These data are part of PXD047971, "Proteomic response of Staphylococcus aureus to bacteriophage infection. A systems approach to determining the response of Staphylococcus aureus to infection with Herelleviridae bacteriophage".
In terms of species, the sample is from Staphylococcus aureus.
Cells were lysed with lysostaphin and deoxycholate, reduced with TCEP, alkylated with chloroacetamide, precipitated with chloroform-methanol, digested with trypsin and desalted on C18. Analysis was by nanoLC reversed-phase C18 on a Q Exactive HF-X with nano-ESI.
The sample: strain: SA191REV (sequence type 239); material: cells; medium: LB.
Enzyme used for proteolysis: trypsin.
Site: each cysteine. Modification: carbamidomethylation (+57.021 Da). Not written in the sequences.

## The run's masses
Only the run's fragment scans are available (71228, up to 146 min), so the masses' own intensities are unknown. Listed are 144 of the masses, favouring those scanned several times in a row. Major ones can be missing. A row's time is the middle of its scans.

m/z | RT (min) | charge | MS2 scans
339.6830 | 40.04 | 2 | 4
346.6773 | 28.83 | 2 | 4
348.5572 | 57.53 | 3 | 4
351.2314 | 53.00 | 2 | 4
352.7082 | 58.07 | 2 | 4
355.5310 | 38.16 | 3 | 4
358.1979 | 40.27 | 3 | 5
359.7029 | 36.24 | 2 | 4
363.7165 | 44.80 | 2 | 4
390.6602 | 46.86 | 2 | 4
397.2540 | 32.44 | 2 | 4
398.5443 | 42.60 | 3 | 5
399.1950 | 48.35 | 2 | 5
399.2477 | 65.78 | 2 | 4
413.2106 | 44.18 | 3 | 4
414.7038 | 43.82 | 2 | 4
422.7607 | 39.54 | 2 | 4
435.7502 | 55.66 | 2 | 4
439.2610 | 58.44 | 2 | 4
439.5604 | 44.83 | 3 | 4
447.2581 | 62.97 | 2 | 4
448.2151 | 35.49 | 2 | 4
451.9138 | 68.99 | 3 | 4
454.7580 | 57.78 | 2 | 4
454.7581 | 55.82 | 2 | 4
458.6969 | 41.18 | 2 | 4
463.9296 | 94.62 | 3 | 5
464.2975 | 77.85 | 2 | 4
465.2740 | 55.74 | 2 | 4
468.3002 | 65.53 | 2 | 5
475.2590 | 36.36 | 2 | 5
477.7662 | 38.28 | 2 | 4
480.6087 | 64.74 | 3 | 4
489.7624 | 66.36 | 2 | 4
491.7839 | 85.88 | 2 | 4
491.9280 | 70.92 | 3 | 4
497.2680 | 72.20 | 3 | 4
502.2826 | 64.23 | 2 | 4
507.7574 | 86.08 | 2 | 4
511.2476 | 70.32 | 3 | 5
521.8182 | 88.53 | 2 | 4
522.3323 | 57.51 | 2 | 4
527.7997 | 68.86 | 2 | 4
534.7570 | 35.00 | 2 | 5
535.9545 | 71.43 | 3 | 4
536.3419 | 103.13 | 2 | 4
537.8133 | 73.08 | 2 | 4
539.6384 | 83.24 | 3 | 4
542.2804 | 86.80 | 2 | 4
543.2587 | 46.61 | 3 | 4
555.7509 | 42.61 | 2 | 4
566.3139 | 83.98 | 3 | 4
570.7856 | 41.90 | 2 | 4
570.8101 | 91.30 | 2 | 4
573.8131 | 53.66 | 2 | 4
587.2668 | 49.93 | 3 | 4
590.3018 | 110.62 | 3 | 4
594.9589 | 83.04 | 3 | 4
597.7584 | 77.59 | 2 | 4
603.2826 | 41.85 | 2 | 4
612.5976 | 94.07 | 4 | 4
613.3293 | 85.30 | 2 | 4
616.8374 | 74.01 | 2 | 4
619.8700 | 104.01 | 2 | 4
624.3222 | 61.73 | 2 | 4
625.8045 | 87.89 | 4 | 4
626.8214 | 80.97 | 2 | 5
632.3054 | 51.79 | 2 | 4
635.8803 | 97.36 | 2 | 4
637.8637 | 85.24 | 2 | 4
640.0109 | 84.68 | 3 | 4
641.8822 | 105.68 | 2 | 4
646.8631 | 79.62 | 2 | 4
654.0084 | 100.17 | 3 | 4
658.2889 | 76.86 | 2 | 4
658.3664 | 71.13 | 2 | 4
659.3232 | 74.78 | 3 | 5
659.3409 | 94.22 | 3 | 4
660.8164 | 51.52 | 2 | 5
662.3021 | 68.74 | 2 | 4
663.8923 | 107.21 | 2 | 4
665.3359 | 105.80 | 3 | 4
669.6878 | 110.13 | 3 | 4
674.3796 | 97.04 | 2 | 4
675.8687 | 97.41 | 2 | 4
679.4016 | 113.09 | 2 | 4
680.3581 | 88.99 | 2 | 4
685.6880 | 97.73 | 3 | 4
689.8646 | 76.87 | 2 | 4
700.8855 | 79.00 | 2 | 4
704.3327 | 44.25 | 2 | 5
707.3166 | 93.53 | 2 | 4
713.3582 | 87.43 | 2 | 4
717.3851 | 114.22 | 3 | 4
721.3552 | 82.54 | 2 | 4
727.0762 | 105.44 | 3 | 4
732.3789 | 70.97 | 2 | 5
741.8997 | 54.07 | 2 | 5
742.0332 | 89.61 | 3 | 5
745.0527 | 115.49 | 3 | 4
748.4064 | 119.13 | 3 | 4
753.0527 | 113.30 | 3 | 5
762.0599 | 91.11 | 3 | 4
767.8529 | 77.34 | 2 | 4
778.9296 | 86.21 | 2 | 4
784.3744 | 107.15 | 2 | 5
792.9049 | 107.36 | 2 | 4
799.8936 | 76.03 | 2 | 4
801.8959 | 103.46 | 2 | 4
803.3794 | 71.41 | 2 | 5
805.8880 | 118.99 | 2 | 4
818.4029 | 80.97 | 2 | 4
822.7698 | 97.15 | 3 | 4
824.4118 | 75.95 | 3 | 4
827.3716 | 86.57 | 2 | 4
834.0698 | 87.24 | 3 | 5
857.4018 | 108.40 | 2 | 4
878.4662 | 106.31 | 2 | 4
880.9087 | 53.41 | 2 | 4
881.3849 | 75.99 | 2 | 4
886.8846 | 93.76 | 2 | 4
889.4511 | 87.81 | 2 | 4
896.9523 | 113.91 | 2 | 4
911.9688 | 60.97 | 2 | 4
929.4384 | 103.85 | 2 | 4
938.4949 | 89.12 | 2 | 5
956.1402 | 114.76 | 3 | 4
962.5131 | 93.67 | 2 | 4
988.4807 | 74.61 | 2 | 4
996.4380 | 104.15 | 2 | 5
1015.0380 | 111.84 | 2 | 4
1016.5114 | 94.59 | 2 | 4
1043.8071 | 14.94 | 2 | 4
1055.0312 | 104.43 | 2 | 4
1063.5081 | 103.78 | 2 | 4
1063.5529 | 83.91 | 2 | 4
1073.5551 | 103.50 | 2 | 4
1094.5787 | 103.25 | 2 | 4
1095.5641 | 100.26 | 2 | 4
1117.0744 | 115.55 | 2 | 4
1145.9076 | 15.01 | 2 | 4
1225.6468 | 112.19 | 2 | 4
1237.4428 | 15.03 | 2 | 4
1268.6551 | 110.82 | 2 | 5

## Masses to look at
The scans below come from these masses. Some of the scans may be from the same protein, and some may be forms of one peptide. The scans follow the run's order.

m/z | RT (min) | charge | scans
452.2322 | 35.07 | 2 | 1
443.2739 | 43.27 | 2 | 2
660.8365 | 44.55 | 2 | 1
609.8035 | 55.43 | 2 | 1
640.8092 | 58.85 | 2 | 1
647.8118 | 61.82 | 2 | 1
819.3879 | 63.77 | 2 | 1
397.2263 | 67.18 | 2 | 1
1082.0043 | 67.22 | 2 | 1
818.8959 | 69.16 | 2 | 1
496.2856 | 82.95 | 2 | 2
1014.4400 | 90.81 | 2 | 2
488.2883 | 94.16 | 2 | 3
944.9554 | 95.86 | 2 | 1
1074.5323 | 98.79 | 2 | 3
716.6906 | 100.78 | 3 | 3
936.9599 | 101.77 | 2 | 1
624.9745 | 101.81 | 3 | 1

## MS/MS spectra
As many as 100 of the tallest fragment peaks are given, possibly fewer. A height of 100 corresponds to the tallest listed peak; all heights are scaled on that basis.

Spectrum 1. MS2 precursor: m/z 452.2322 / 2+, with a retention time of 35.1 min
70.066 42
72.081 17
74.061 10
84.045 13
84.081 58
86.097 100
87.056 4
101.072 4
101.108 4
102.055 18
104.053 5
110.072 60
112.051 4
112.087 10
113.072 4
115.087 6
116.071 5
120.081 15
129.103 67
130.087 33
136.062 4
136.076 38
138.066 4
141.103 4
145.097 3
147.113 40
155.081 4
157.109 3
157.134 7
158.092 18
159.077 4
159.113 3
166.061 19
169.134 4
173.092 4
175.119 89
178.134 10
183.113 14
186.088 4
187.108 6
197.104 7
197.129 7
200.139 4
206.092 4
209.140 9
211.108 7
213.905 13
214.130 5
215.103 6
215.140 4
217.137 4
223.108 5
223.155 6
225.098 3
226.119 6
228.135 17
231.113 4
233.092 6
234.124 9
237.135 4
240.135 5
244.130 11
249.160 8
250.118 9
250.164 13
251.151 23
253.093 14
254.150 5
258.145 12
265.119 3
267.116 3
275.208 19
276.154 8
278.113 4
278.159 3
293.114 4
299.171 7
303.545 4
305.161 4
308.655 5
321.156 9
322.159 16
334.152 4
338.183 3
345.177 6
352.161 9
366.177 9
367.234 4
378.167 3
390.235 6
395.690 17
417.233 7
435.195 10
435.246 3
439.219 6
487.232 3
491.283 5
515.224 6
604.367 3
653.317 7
Leading candidate: LHDVYEK (near certain, 98%)
Peak annotations: 72.081 V immonium | 84.045 E-H2O immonium | 84.081 K-NH3 immonium | 86.097 L/I immonium | 101.108 K immonium | 102.055 E immonium | 110.072 H immonium | 129.103 y1-H2O | 130.087 y1-NH3 | 136.076 Y immonium | 147.113 y1 | 223.155 a2 | 251.151 b2 | 258.145 y2-H2O | 276.154 y2 | 338.183 a3 | 352.161 HDV internal | 366.177 b3 | 378.167 DVY internal | 395.690 y6++ | 439.219 y3 | 515.224 HDVY internal | 653.317 y5

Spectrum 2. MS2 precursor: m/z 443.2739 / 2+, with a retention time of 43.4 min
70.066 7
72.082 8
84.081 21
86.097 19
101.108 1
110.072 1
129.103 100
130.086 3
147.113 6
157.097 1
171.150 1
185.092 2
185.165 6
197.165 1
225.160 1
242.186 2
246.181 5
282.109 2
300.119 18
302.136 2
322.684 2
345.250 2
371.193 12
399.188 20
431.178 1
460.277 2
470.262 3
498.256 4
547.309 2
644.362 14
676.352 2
Leading candidate: IKPSDVVK (near certain, 99%)
Peak annotations: 70.066 P immonium | 72.082 V immonium | 84.081 K-NH3 immonium | 86.097 L/I immonium | 101.108 K immonium | 129.103 y1-H2O | 130.086 y1-NH3 | 147.113 y1 | 225.160 b2-NH3 | 242.186 b2 | 246.181 y2 | 282.109 PSD-H2O internal | 300.119 PSD internal | 302.136 SDV internal | 322.684 y6++ | 345.250 y3 | 399.188 PSDV internal | 460.277 y4 | 498.256 PSDVV internal | 547.309 y5 | 644.362 y6

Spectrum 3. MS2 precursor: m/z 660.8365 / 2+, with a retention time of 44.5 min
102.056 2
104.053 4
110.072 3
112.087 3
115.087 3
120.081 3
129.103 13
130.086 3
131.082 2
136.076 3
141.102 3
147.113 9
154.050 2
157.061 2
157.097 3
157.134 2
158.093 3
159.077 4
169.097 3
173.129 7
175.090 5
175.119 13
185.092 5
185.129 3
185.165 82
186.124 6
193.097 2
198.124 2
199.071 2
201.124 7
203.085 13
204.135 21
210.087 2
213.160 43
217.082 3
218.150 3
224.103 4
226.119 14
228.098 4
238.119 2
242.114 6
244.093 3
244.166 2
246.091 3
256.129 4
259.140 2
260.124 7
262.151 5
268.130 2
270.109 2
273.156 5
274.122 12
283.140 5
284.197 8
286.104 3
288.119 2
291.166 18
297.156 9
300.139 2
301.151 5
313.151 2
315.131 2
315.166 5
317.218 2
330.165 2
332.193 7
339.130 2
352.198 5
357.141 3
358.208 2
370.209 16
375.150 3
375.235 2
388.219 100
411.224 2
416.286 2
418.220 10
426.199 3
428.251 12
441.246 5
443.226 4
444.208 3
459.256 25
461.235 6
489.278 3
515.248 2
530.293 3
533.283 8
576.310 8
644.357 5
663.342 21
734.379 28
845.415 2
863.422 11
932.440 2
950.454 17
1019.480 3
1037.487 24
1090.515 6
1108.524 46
Leading candidate: VIASSEASSNLSR (very likely, 90%)
Peak annotations: 102.056 E immonium | 112.087 R-NH3 immonium | 158.093 y1-NH3 | 175.119 y1 | 185.165 a2 | 213.160 b2 | 262.151 y2 | 270.109 SEA-H2O internal | 284.197 b3 | 288.119 SEA internal | 297.156 SNL-H2O internal | 315.166 SNL internal | 358.208 y3-NH3 | 375.150 ASSE internal | 375.235 y3 | 489.278 y4 | 576.310 y5 | 663.342 y6 | 734.379 y7 | 845.415 y8-H2O | 863.422 y8 | 932.440 y9-H2O | 950.454 y9 | 1019.480 y10-H2O | 1037.487 y10 | 1090.515 y11-H2O | 1108.524 y11

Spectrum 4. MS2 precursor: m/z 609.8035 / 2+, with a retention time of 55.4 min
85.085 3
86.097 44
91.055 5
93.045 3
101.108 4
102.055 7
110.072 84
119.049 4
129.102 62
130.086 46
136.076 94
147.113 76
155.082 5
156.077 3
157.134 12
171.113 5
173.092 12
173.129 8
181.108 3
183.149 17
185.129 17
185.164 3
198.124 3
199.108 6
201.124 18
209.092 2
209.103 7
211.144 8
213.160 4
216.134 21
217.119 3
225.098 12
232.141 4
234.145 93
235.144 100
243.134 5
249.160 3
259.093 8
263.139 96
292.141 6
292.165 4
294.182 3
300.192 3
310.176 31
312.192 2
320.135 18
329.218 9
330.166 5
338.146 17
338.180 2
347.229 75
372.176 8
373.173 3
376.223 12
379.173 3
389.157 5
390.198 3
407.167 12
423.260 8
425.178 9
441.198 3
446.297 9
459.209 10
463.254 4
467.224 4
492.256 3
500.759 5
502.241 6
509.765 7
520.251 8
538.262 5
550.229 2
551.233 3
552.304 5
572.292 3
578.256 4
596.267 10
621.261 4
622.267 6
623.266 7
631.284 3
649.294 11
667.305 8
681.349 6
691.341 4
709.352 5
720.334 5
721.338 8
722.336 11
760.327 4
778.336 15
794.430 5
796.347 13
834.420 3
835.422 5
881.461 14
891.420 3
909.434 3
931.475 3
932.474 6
Leading candidate: EAHSLEELYK (near certain, 99%)
Peak annotations: 86.097 L/I immonium | 101.108 K immonium | 102.055 a1 | 110.072 H immonium | 129.102 y1-H2O | 130.086 y1-NH3 | 136.076 Y immonium | 147.113 y1 | 173.092 a2 | 173.129 SL-CO internal | 181.108 AH-CO internal | 201.124 SL internal | 209.103 AH internal | 225.098 HS internal | 243.134 LE internal | 259.093 EE internal | 292.165 y2-H2O | 310.176 y2 | 320.135 b3-H2O | 330.166 SLE internal | 338.146 b3 | 338.180 HSL internal | 372.176 LEE internal | 407.167 b4-H2O | 423.260 y3 | 425.178 b4 | 459.209 SLEE internal | 467.224 HSLE internal | 500.759 y8-H2O++ | 509.765 y8++ | 520.251 b5-H2O | 538.262 b5 | 552.304 y4 | 649.294 b6-H2O | 667.305 b6 | 681.349 y5 | 778.336 b7-H2O | 794.430 y6 | 796.347 b7 | 881.461 y7 | 891.420 b8-H2O | 909.434 b8

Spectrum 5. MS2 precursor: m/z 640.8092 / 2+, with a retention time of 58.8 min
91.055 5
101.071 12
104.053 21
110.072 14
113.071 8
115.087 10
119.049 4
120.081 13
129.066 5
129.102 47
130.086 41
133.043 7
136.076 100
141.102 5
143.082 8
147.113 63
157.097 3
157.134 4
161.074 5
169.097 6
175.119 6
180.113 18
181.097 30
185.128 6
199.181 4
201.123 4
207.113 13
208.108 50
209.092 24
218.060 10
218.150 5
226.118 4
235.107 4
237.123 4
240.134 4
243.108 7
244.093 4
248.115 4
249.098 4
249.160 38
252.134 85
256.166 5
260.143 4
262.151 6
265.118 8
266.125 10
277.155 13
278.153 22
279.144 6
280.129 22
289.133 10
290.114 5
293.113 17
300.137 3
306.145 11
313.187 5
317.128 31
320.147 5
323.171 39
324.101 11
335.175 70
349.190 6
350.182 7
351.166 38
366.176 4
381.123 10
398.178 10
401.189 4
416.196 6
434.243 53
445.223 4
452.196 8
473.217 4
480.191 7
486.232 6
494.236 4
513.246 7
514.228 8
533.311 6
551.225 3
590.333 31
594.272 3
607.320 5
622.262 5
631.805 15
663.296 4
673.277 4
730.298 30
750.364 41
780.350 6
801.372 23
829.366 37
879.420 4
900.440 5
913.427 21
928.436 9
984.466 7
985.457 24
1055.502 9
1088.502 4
Leading candidate: QPAAYCGVVGMK (near certain, 99%)
Peak annotations: 101.071 a1 | 104.053 M immonium | 115.087 AA-CO internal | 129.102 y1-H2O | 130.086 y1-NH3 | 133.043 C(cam) immonium | 136.076 Y immonium | 141.102 PA-CO internal | 143.082 AA internal | 147.113 y1 | 157.097 GV internal | 169.097 PA internal | 207.113 AY-CO internal | 208.108 b2-H2O | 209.092 b2-NH3 | 218.060 CG internal | 226.118 b2 | 235.107 AY internal | 240.134 PAA internal | 256.166 GVV internal | 260.143 y2-H2O | 278.153 y2 | 279.144 b3-H2O | 280.129 b3-NH3 | 306.145 AAY internal | 313.187 GVVG internal | 317.128 CGV internal | 324.101 YC internal | 335.175 y3 | 350.182 b4-H2O | 351.166 b4-NH3 | 381.123 YCG internal | 416.196 CGVV internal | 434.243 y4 | 480.191 YCGV internal | 513.246 b5-H2O | 514.228 b5-NH3 | 533.311 y5 | 590.333 y6 | 631.805 parent-H2O++ | 673.277 b6-H2O | 730.298 b7-H2O | 750.364 y7 | 829.366 b8-H2O | 913.427 y8 | 928.436 b9-H2O | 984.466 y9 | 985.457 b10-H2O | 1055.502 y10

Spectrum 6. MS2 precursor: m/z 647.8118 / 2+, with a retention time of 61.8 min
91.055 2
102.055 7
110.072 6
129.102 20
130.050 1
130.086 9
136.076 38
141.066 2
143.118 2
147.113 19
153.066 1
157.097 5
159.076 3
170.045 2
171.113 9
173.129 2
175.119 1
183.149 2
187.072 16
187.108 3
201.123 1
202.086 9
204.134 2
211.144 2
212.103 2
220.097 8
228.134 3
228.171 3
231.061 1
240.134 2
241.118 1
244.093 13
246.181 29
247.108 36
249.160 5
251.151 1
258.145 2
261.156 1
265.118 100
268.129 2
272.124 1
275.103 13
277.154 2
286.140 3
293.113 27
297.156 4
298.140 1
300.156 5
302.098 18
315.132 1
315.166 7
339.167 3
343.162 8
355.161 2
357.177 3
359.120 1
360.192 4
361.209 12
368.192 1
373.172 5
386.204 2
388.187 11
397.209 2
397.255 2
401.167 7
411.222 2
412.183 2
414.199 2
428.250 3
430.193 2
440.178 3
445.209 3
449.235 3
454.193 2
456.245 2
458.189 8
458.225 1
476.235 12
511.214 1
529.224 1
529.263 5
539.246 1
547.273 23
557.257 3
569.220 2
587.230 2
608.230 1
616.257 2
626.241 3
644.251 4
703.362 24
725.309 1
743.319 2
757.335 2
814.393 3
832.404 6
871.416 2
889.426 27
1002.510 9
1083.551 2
Leading candidate: EYLGEGVADDVK (near certain, 99%)
Peak annotations: 102.055 a1 | 129.102 y1-H2O | 130.086 y1-NH3 | 136.076 Y immonium | 143.118 LG-CO internal | 147.113 y1 | 157.097 GV internal | 159.076 GE-CO internal | 171.113 LG internal | 187.072 GE internal | 228.134 GVA internal | 228.171 y2-H2O | 231.061 DD internal | 244.093 GEG internal | 246.181 y2 | 249.160 YL-CO internal | 265.118 a2 | 268.129 EGV-H2O internal | 275.103 b2-H2O | 277.154 YL internal | 286.140 EGV internal | 293.113 b2 | 300.156 LGE internal | 302.098 ADD internal | 343.162 GEGV internal | 357.177 LGEG internal | 361.209 y3 | 388.187 b3-H2O | 401.167 VADD internal | 458.225 y4-H2O | 476.235 y4 | 529.263 y5-H2O | 547.273 y5 | 703.362 y7 | 814.393 y8-H2O | 832.404 y8 | 871.416 y9-H2O | 889.426 y9 | 1002.510 y10

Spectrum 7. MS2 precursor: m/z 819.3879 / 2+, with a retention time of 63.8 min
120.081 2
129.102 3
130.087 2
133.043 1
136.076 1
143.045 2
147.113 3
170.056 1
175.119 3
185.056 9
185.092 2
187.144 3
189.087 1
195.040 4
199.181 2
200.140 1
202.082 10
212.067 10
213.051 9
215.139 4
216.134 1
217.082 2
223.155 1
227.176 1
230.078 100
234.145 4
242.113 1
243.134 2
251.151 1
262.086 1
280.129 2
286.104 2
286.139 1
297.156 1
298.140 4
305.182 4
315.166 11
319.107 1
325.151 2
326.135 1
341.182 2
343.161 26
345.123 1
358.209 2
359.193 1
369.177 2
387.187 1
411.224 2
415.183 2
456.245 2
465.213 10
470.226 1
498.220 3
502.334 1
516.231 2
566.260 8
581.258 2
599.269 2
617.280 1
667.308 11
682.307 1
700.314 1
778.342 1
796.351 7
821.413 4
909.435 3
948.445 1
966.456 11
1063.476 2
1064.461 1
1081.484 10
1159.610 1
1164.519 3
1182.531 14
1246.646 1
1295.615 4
Leading candidate: DNIITN(+0.98)GLETTCASK (near certain, 99%)
Peak annotations: 129.102 y1-H2O | 130.087 y1-NH3 | 133.043 C(cam) immonium | 147.113 y1 | 187.144 IT-CO internal | 189.087 TN(+0.98)-CO internal | 199.181 II-CO internal | 202.082 a2 | 212.067 b2-H2O | 213.051 b2-NH3 | 215.139 IT internal | 216.134 y2-H2O | 217.082 TN(+0.98) internal | 227.176 II internal | 230.078 b2 | 234.145 y2 | 243.134 LE internal | 262.086 TC internal | 286.139 N(+0.98)GL internal | 305.182 y3 | 315.166 a3 | 319.107 CAS internal | 325.151 b3-H2O | 326.135 b3-NH3 | 343.161 b3 | 387.187 ITN(+0.98)G internal | 415.183 N(+0.98)GLE internal | 456.245 b4 | 465.213 y4 | 566.260 y5 | 667.308 y6 | 778.342 y7-H2O | 796.351 y7 | 909.435 y8 | 948.445 y9-H2O | 966.456 y9 | 1063.476 y10-H2O | 1064.461 y10-NH3 | 1081.484 y10 | 1164.519 y11-H2O | 1182.531 y11 | 1295.615 y12

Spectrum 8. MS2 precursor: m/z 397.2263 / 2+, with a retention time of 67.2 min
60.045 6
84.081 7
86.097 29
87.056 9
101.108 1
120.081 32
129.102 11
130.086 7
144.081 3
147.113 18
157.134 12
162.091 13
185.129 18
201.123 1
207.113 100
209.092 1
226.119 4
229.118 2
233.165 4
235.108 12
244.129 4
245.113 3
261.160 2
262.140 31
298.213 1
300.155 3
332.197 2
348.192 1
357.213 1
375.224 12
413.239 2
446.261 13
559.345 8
Leading candidate: SFLALDK (near certain, 99%)
Peak annotations: 60.045 a1 | 84.081 K-NH3 immonium | 86.097 L/I immonium | 101.108 K immonium | 120.081 F immonium | 129.102 y1-H2O | 130.086 y1-NH3 | 147.113 y1 | 157.134 LA-CO internal | 185.129 LA internal | 201.123 LD-CO internal | 207.113 a2 | 229.118 LD internal | 233.165 FL-CO internal | 235.108 b2 | 244.129 y2-H2O | 245.113 y2-NH3 | 261.160 FL internal | 262.140 y2 | 298.213 LAL internal | 300.155 ALD internal | 332.197 FLA internal | 348.192 b3 | 357.213 y3-H2O | 375.224 y3 | 413.239 LALD internal | 446.261 y4 | 559.345 y5

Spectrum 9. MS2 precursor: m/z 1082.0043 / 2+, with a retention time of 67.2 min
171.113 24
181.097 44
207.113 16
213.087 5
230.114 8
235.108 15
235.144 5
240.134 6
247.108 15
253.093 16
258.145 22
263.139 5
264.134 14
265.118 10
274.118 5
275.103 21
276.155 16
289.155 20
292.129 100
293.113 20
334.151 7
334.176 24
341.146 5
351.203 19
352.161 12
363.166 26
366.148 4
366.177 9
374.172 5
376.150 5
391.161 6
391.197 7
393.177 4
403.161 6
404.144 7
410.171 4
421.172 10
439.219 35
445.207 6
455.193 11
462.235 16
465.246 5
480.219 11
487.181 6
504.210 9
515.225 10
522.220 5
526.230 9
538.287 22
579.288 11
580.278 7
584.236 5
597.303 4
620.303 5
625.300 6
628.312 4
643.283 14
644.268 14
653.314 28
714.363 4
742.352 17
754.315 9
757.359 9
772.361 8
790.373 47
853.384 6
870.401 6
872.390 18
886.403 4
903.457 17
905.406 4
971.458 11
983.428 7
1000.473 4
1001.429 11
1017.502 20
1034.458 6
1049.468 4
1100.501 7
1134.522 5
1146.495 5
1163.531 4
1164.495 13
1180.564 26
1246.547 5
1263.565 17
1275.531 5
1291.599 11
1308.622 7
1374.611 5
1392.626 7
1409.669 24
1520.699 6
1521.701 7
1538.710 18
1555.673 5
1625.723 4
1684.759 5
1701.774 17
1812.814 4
Against scan 1, this peptide measures about 1259.54 Da heavier. The peaks in common include scan 1's y2, y3 and y5. Shifted by that mass: that scan's b3 to 1625.723 (b13 here).
Leading candidate: VAYQYETQYNLHDVYEK (near certain, 99%)
Peak annotations: 171.113 b2 | 258.145 y2-H2O | 276.155 y2 | 334.176 b3 | 352.161 HDV internal | 363.166 AYQ internal | 366.177 LHD internal | 391.197 YNL internal | 393.177 TQY internal | 403.161 QYE-H2O internal | 421.172 QYE internal | 439.219 y3 | 445.207 b4-NH3 | 455.193 YQY internal | 462.235 b4 | 465.246 LHDV internal | 480.219 NLHD internal | 515.225 HDVY internal | 522.220 QYET internal | 526.230 AYQY internal | 538.287 y4 | 584.236 YQYE internal | 597.303 a5 | 625.300 b5 | 653.314 y5 | 772.361 y6-H2O | 790.373 y6 | 903.457 y7 | 1000.473 y8-NH3 | 1017.502 y8 | 1163.531 y9-NH3 | 1180.564 y9 | 1291.599 y10-NH3 | 1308.622 y10 | 1409.669 y11 | 1520.699 y12-H2O | 1521.701 y12-H2O isotope | 1538.710 y12 | 1625.723 b13 | 1684.759 y13-NH3 | 1701.774 y13 | 1812.814 y14-NH3

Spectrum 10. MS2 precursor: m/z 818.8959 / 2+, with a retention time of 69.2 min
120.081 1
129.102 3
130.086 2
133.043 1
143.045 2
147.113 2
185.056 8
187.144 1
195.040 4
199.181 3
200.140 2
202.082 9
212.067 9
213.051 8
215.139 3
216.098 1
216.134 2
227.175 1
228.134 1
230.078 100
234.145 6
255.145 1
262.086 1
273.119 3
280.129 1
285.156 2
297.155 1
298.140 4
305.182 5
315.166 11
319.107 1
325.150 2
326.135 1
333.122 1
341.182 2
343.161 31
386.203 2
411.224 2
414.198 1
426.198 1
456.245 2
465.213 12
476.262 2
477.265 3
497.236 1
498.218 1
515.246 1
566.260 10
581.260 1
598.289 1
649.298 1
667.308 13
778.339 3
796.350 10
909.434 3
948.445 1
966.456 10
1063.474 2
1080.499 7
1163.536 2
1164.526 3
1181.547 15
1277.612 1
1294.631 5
Compared with scan 7, this peptide measures about 0.98 Da lighter. Recurring here: scan 7's y2, y3, y4, y5, y6, y7, y8 and y9. Moved by the same mass: scan 7's y10 to 1080.499, y11 to 1181.547, y12 to 1294.631.
Leading candidate: DNIITNGLETTCASK (near certain, 99%)
Peak annotations: 129.102 y1-H2O | 130.086 y1-NH3 | 133.043 C(cam) immonium | 147.113 y1 | 187.144 IT-CO internal | 199.181 II-CO internal | 200.140 NI-CO internal | 202.082 a2 | 212.067 b2-H2O | 213.051 b2-NH3 | 215.139 IT internal | 216.098 TN internal | 216.134 y2-H2O | 227.175 II internal | 228.134 NI internal | 230.078 b2 | 234.145 y2 | 262.086 TC internal | 273.119 TNG internal | 285.156 NGL internal | 305.182 y3 | 315.166 a3 | 319.107 CAS internal | 325.150 b3-H2O | 326.135 b3-NH3 | 333.122 TCA internal | 343.161 b3 | 386.203 ITNG internal | 414.198 NGLE internal | 456.245 b4 | 465.213 y4 | 566.260 y5 | 649.298 y6-H2O | 667.308 y6 | 778.339 y7-H2O | 796.350 y7 | 909.434 y8 | 948.445 y9-H2O | 966.456 y9 | 1063.474 y10-NH3 | 1080.499 y10 | 1163.536 y11-H2O | 1164.526 y11-NH3 | 1181.547 y11 | 1277.612 y12-NH3 | 1294.631 y12

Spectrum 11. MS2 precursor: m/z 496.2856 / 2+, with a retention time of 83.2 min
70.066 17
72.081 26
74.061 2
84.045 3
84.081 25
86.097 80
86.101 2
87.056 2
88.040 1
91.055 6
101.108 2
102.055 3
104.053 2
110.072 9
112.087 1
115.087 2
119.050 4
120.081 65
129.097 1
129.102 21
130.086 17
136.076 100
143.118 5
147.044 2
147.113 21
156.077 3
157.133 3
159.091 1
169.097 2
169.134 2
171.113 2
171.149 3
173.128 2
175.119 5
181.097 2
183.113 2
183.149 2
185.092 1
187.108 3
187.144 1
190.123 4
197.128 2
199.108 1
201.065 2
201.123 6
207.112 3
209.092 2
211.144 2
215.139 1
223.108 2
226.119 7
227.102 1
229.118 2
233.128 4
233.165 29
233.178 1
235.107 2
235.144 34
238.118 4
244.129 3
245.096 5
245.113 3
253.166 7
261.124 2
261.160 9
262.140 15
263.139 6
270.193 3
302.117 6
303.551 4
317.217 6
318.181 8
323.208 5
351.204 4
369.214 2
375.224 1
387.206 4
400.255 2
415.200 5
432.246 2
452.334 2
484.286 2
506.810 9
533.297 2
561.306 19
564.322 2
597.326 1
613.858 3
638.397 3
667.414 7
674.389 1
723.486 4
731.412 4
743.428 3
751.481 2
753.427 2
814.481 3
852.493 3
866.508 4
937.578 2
Leading candidate: LFGIPM(+15.99)GIK (near certain, 98%)
Peak annotations: 70.066 P immonium | 84.081 K-NH3 immonium | 86.097 L/I immonium | 101.108 K immonium | 104.053 M immonium | 120.081 F immonium | 129.102 y1-H2O | 130.086 y1-NH3 | 147.113 y1 | 233.165 a2 | 261.160 b2 | 302.117 PM(+15.99)G internal | 317.217 y3 | 318.181 b3 | 400.255 y4-CH4SO | 415.200 GIPM(+15.99) internal | 561.306 y5 | 667.414 y7-CH4SO | 674.389 y6 | 731.412 y7 | 814.481 y8-CH4SO

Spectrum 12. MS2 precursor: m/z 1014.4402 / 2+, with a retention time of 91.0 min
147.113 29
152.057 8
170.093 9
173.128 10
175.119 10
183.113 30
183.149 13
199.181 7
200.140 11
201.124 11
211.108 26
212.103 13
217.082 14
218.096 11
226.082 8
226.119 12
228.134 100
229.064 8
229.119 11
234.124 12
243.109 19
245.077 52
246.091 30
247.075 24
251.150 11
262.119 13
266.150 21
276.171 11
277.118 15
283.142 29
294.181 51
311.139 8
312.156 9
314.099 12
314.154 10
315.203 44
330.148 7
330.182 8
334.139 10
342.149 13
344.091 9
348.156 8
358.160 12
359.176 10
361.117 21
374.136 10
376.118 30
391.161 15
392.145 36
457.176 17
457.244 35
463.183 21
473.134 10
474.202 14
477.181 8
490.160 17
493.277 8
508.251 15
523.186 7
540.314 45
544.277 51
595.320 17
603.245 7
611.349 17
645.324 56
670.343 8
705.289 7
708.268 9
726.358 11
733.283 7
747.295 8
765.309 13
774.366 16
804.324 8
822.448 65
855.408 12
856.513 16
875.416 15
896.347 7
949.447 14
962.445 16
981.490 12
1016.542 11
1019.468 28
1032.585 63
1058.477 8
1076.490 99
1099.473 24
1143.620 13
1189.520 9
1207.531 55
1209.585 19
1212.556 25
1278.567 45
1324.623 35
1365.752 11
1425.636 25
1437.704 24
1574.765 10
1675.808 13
Leading candidate: LNMDEFAMGGSTETSYFK (near certain, 99%)
Peak annotations: 147.113 y1 | 200.140 a2 | 211.108 b2-NH3 | 228.134 b2 | 246.091 MGG internal | 276.171 y2-H2O | 294.181 y2 | 330.148 EFA-H2O internal | 342.149 b3-NH3 | 348.156 EFA internal | 359.176 b3 | 361.117 NMD internal | 374.136 DEF-H2O internal | 376.118 MDE internal | 392.145 DEF internal | 457.176 b4-NH3 | 457.244 y3 | 463.183 DEFA internal | 474.202 b4 | 490.160 NMDE internal | 523.186 MDEF internal | 544.277 y4 | 603.245 b5 | 645.324 y5 | 733.283 b6-NH3 | 774.366 y6 | 804.324 b7-NH3 | 875.416 y7 | 962.445 y8 | 1019.468 y9 | 1058.477 y10-H2O | 1076.490 y10 | 1189.520 y11-H2O | 1207.531 y11 | 1278.567 y12 | 1425.636 y13

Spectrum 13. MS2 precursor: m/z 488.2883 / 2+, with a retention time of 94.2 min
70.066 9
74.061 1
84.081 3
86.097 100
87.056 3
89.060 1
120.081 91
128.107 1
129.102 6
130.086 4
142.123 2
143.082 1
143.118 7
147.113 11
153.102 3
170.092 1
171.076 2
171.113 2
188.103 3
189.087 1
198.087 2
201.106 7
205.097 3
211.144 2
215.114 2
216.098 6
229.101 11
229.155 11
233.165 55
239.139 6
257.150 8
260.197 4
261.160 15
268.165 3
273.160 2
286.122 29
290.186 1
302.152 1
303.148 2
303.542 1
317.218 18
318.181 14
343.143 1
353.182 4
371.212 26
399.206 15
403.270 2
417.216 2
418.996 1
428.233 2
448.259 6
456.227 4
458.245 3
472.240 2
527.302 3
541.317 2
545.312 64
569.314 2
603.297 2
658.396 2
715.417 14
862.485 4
Relative to scan 11, this peptide measures about 15.99 Da lighter. Recurring here: that scan's b2, b3, y1 and y3. Moved by the same mass: that scan's y5 to 545.312, y6 to 658.396, y7 to 715.417.
Leading candidate: LFGIPMGIK (near certain, 99%)
Peak annotations: 70.066 P immonium | 84.081 K-NH3 immonium | 86.097 L/I immonium | 120.081 F immonium | 129.102 y1-H2O | 130.086 y1-NH3 | 143.118 GI-CO internal | 147.113 y1 | 171.113 GI internal | 201.106 PM-CO internal | 205.097 FG internal | 211.144 IP internal | 229.101 PM internal | 233.165 a2 | 260.197 y2 | 261.160 b2 | 268.165 GIP internal | 273.160 y5++ | 286.122 PMG internal | 290.186 a3 | 302.152 MGI internal | 317.218 y3 | 318.181 b3 | 399.206 GIPM internal | 448.259 y4 | 545.312 y5 | 658.396 y6 | 715.417 y7 | 862.485 y8

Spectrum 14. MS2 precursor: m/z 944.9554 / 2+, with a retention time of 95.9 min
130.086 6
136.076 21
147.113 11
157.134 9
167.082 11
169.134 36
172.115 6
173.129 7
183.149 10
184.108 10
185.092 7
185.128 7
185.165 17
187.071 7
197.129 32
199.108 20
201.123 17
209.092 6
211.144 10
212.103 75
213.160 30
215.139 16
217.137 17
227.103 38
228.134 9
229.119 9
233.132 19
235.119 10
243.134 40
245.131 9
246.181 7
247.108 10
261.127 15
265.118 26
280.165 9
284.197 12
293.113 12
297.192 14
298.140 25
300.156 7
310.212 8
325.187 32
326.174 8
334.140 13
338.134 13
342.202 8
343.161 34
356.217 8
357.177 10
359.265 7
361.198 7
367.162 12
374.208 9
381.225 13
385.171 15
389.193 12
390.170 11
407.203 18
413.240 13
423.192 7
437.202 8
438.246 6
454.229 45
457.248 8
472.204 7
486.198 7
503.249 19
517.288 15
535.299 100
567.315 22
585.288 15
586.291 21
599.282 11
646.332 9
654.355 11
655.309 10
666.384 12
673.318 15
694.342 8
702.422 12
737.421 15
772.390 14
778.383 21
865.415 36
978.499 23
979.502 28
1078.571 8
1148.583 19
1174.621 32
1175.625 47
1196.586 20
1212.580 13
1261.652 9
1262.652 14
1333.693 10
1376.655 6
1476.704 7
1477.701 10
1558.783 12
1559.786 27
Leading candidate: M(+15.99)LEGFVPIYESTVMEK (very likely, 90%)
Peak annotations: 130.086 y1-NH3 | 136.076 Y immonium | 147.113 y1 | 197.129 b2-CH4SO | 233.132 a2 | 261.127 b2 | 326.174 b3-CH4SO | 390.170 b3 | 694.342 y6 | 1196.586 y10
Another precursor seems to contribute: EYPNIEIVAIEPEASPVLSGGEPGPHK, charge 3, m/z 943.82; its peaks: 293.113 b2 | 381.225 y3 | 438.246 y4 | 535.299 y5 | 778.383 y8 | 865.415 y9 | 978.499 y10 | 1174.621 y12 | 1261.652 y13 | 1558.783 y16

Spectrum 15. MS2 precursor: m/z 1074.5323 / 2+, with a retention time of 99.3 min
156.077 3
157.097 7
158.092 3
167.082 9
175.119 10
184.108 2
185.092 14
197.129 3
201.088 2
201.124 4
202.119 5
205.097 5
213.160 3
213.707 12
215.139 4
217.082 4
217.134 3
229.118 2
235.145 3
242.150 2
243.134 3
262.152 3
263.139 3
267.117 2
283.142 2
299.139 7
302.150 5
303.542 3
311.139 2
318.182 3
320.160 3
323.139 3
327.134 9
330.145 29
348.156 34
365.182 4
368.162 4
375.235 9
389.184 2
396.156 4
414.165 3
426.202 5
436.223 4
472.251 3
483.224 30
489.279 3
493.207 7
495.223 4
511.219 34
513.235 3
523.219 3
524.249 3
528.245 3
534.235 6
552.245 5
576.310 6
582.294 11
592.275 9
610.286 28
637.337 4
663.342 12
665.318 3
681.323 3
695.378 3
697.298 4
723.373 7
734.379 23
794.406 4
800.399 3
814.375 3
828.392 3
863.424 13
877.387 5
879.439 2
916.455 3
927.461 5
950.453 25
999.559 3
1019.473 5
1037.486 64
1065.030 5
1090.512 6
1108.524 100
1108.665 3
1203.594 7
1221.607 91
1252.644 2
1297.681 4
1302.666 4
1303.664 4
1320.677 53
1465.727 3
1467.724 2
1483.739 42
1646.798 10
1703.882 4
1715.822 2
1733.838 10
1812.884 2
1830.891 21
Compared with scan 3, this peptide measures about 827.39 Da heavier. The peaks in common include that scan's y4, y5, y6, y7, y8, y9, y10 and y11.
Leading candidate: FGIPSYYVIASSEASSNLSR (near certain, 99%)
Peak annotations: 157.097 PS-CO internal | 158.092 y1-NH3 | 167.082 PS-H2O internal | 175.119 y1 | 185.092 PS internal | 201.088 EA internal | 201.124 LS internal | 205.097 b2 | 213.160 VI internal | 217.082 SE internal | 235.145 YV-CO internal | 262.152 y2 | 263.139 YV internal | 299.139 YY-CO internal | 318.182 b3 | 327.134 YY internal | 330.145 PSY-H2O internal | 348.156 PSY internal | 375.235 y3 | 396.156 SYY-H2O internal | 414.165 SYY internal | 426.202 YYV internal | 472.251 y4-NH3 | 489.279 y4 | 511.219 PSYY internal | 513.235 SYYV internal | 576.310 y5 | 610.286 PSYYV internal | 663.342 y6 | 723.373 PSYYVI internal | 734.379 y7 | 800.399 a7 | 828.392 b7 | 863.424 y8 | 927.461 b8 | 950.453 y9 | 1019.473 y10-H2O | 1037.486 y10 | 1090.512 y11-H2O | 1108.524 y11 | 1203.594 y12-H2O | 1221.607 y12 | 1302.666 y13-H2O | 1303.664 y13-H2O isotope | 1320.677 y13 | 1465.727 y14-H2O | 1467.724 b14-H2O | 1483.739 y14 | 1646.798 y15 | 1715.822 y16-H2O | 1733.838 y16 | 1812.884 y17-H2O | 1830.891 y17

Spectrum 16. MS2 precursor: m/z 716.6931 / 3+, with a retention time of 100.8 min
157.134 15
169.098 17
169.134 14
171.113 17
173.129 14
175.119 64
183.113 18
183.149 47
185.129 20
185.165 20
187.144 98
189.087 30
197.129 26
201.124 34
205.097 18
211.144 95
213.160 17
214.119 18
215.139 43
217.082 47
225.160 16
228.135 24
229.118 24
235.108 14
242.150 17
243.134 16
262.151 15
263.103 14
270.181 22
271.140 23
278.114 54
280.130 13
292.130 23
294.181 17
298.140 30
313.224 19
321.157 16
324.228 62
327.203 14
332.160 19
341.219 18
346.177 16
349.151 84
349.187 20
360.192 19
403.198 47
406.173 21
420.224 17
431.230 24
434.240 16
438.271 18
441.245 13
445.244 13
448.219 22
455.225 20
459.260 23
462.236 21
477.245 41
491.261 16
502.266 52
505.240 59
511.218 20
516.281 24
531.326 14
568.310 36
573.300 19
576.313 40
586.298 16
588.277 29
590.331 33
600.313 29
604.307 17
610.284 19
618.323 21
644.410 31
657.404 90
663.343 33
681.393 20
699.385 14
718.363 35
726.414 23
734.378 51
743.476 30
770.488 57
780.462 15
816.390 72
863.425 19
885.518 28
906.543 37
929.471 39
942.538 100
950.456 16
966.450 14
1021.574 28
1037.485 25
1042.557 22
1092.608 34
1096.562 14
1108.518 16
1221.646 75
The same neutral mass as scan 15, in a different charge state, but 2 min later. Shared peaks include that scan's y2, y5, y6, y7, y8, y9, y10 and y11.
Leading candidate: FGIPSYYVIASSEASSNLSR (very likely, 90%)
Peak annotations: 175.119 y1 | 205.097 b2 | 262.151 y2 | 502.266 b5 | 576.313 y5 | 663.343 y6 | 734.378 y7 | 863.425 y8 | 950.456 y9 | 1037.485 y10 | 1108.518 y11

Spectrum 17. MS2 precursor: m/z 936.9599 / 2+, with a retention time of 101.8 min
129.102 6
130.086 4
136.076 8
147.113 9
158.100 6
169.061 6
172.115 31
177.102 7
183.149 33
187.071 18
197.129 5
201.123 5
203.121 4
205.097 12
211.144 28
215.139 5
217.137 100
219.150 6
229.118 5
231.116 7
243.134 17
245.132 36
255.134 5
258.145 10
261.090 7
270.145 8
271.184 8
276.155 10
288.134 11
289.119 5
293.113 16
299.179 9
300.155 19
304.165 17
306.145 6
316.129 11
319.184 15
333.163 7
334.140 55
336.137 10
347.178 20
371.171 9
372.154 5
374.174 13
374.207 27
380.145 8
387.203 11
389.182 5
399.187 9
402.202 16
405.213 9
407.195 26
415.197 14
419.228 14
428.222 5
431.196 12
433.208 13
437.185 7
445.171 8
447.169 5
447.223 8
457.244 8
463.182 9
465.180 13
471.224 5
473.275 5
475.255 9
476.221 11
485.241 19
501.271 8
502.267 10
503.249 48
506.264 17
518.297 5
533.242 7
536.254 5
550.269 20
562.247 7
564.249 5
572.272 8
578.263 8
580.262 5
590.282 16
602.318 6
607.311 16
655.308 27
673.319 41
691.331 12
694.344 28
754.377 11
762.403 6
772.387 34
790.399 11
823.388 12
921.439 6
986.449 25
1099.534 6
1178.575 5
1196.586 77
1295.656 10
Relative to scan 14, this peptide measures about 15.99 Da lighter. Shared peaks include scan 14's y1, y6 and y10. Shifted by that mass: that scan's b2 to 245.132, b3 to 374.174.
Leading candidate: MLEGFVPIYESTVMEK (near certain, 99%)
Peak annotations: 129.102 y1-H2O | 130.086 y1-NH3 | 136.076 Y immonium | 147.113 y1 | 217.137 a2 | 245.132 b2 | 258.145 y2-H2O | 276.155 y2 | 300.155 LEG internal | 304.165 GFV internal | 316.129 EGF-H2O internal | 334.140 EGF internal | 374.174 b3 | 374.207 PIY internal | 380.145 YES internal | 389.182 y3-H2O | 407.195 y3 | 431.196 b4 | 433.208 EGFV internal | 447.223 LEGF internal | 473.275 VPIY internal | 503.249 PIYE internal | 506.264 y4 | 550.269 y9++ | 578.263 b5 | 590.282 y5-NH3 | 607.311 y5 | 691.331 PIYEST internal | 694.344 y6 | 823.388 y7 | 986.449 y8 | 1099.534 y9 | 1178.575 y10-H2O | 1196.586 y10 | 1295.656 y11

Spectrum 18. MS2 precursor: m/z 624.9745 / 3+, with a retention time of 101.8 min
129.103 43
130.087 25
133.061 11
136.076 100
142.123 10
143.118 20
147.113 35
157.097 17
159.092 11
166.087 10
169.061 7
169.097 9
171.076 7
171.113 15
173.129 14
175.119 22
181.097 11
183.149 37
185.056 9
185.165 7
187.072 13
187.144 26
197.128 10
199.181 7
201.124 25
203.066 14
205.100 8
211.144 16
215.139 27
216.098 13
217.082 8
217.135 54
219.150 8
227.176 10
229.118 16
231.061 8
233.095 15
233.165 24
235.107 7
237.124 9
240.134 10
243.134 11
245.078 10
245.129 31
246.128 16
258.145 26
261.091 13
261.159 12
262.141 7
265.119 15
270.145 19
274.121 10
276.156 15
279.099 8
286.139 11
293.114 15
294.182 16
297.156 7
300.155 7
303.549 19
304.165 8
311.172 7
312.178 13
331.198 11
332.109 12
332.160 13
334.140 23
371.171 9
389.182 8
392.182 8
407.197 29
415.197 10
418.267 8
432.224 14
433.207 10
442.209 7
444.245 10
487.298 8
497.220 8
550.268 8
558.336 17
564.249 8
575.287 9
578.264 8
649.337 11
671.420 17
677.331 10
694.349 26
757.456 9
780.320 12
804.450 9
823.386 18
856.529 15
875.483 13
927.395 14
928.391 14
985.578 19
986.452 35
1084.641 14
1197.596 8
The same neutral mass as scan 17, in a different charge state and at about the same time. Shared peaks include that scan's b5, y1, y2, y3, y6, y7, y8 and y9++.
Leading candidate: MLEGFVPIYESTVMEK (near certain, 99%)
Peak annotations: 129.103 y1-H2O | 130.087 y1-NH3 | 136.076 Y immonium | 147.113 y1 | 217.135 a2 | 245.129 b2 | 258.145 y2-H2O | 276.156 y2 | 300.155 LEG internal | 304.165 GFV internal | 334.140 EGF internal | 389.182 y3-H2O | 407.197 y3 | 433.207 EGFV internal | 550.268 y9++ | 578.264 b5 | 649.337 a6 | 677.331 b6 | 694.349 y6 | 823.386 y7 | 986.452 y8

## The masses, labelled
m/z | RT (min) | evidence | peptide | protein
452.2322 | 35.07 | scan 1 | LHDVYEK | gatA
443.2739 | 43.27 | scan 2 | IKPSDVVK | gatA
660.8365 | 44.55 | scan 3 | VIASSEASSNLSR | gatA
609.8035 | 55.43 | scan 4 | EAHSLEELYK | gatA
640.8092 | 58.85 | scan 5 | QPAAYCGVVGMK | gatA
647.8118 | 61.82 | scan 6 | EYLGEGVADDVK | gatA
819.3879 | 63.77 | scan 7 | DNIITN(+0.98)GLETTCASK | gatA
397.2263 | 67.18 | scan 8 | SFLALDK | gatA
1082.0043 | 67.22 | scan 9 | VAYQYETQYNLHDVYEK | gatA
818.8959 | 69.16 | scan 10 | DNIITNGLETTCASK | gatA
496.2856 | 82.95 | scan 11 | LFGIPM(+15.99)GIK | gatA
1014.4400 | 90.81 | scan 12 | LNMDEFAMGGSTETSYFK | a variant or close relative of gatA
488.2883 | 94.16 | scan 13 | LFGIPMGIK | gatA
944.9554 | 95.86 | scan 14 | M(+15.99)LEGFVPIYESTVMEK | gatA
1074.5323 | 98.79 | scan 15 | FGIPSYYVIASSEASSNLSR | gatA
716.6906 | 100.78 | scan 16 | FGIPSYYVIASSEASSNLSR | gatA
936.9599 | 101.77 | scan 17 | MLEGFVPIYESTVMEK | gatA
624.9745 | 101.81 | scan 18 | MLEGFVPIYESTVMEK | gatA

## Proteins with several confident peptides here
- Scans 1, 2, 3, 4, 5, 6, 7, 8, 9, 10, 11, 12, 13, 14, 15, 16, 17 and 18: 13 peptides of Glutamyl-tRNA(Gln) amidotransferase subunit A (gatA, Q9RF07) or of its close relatives.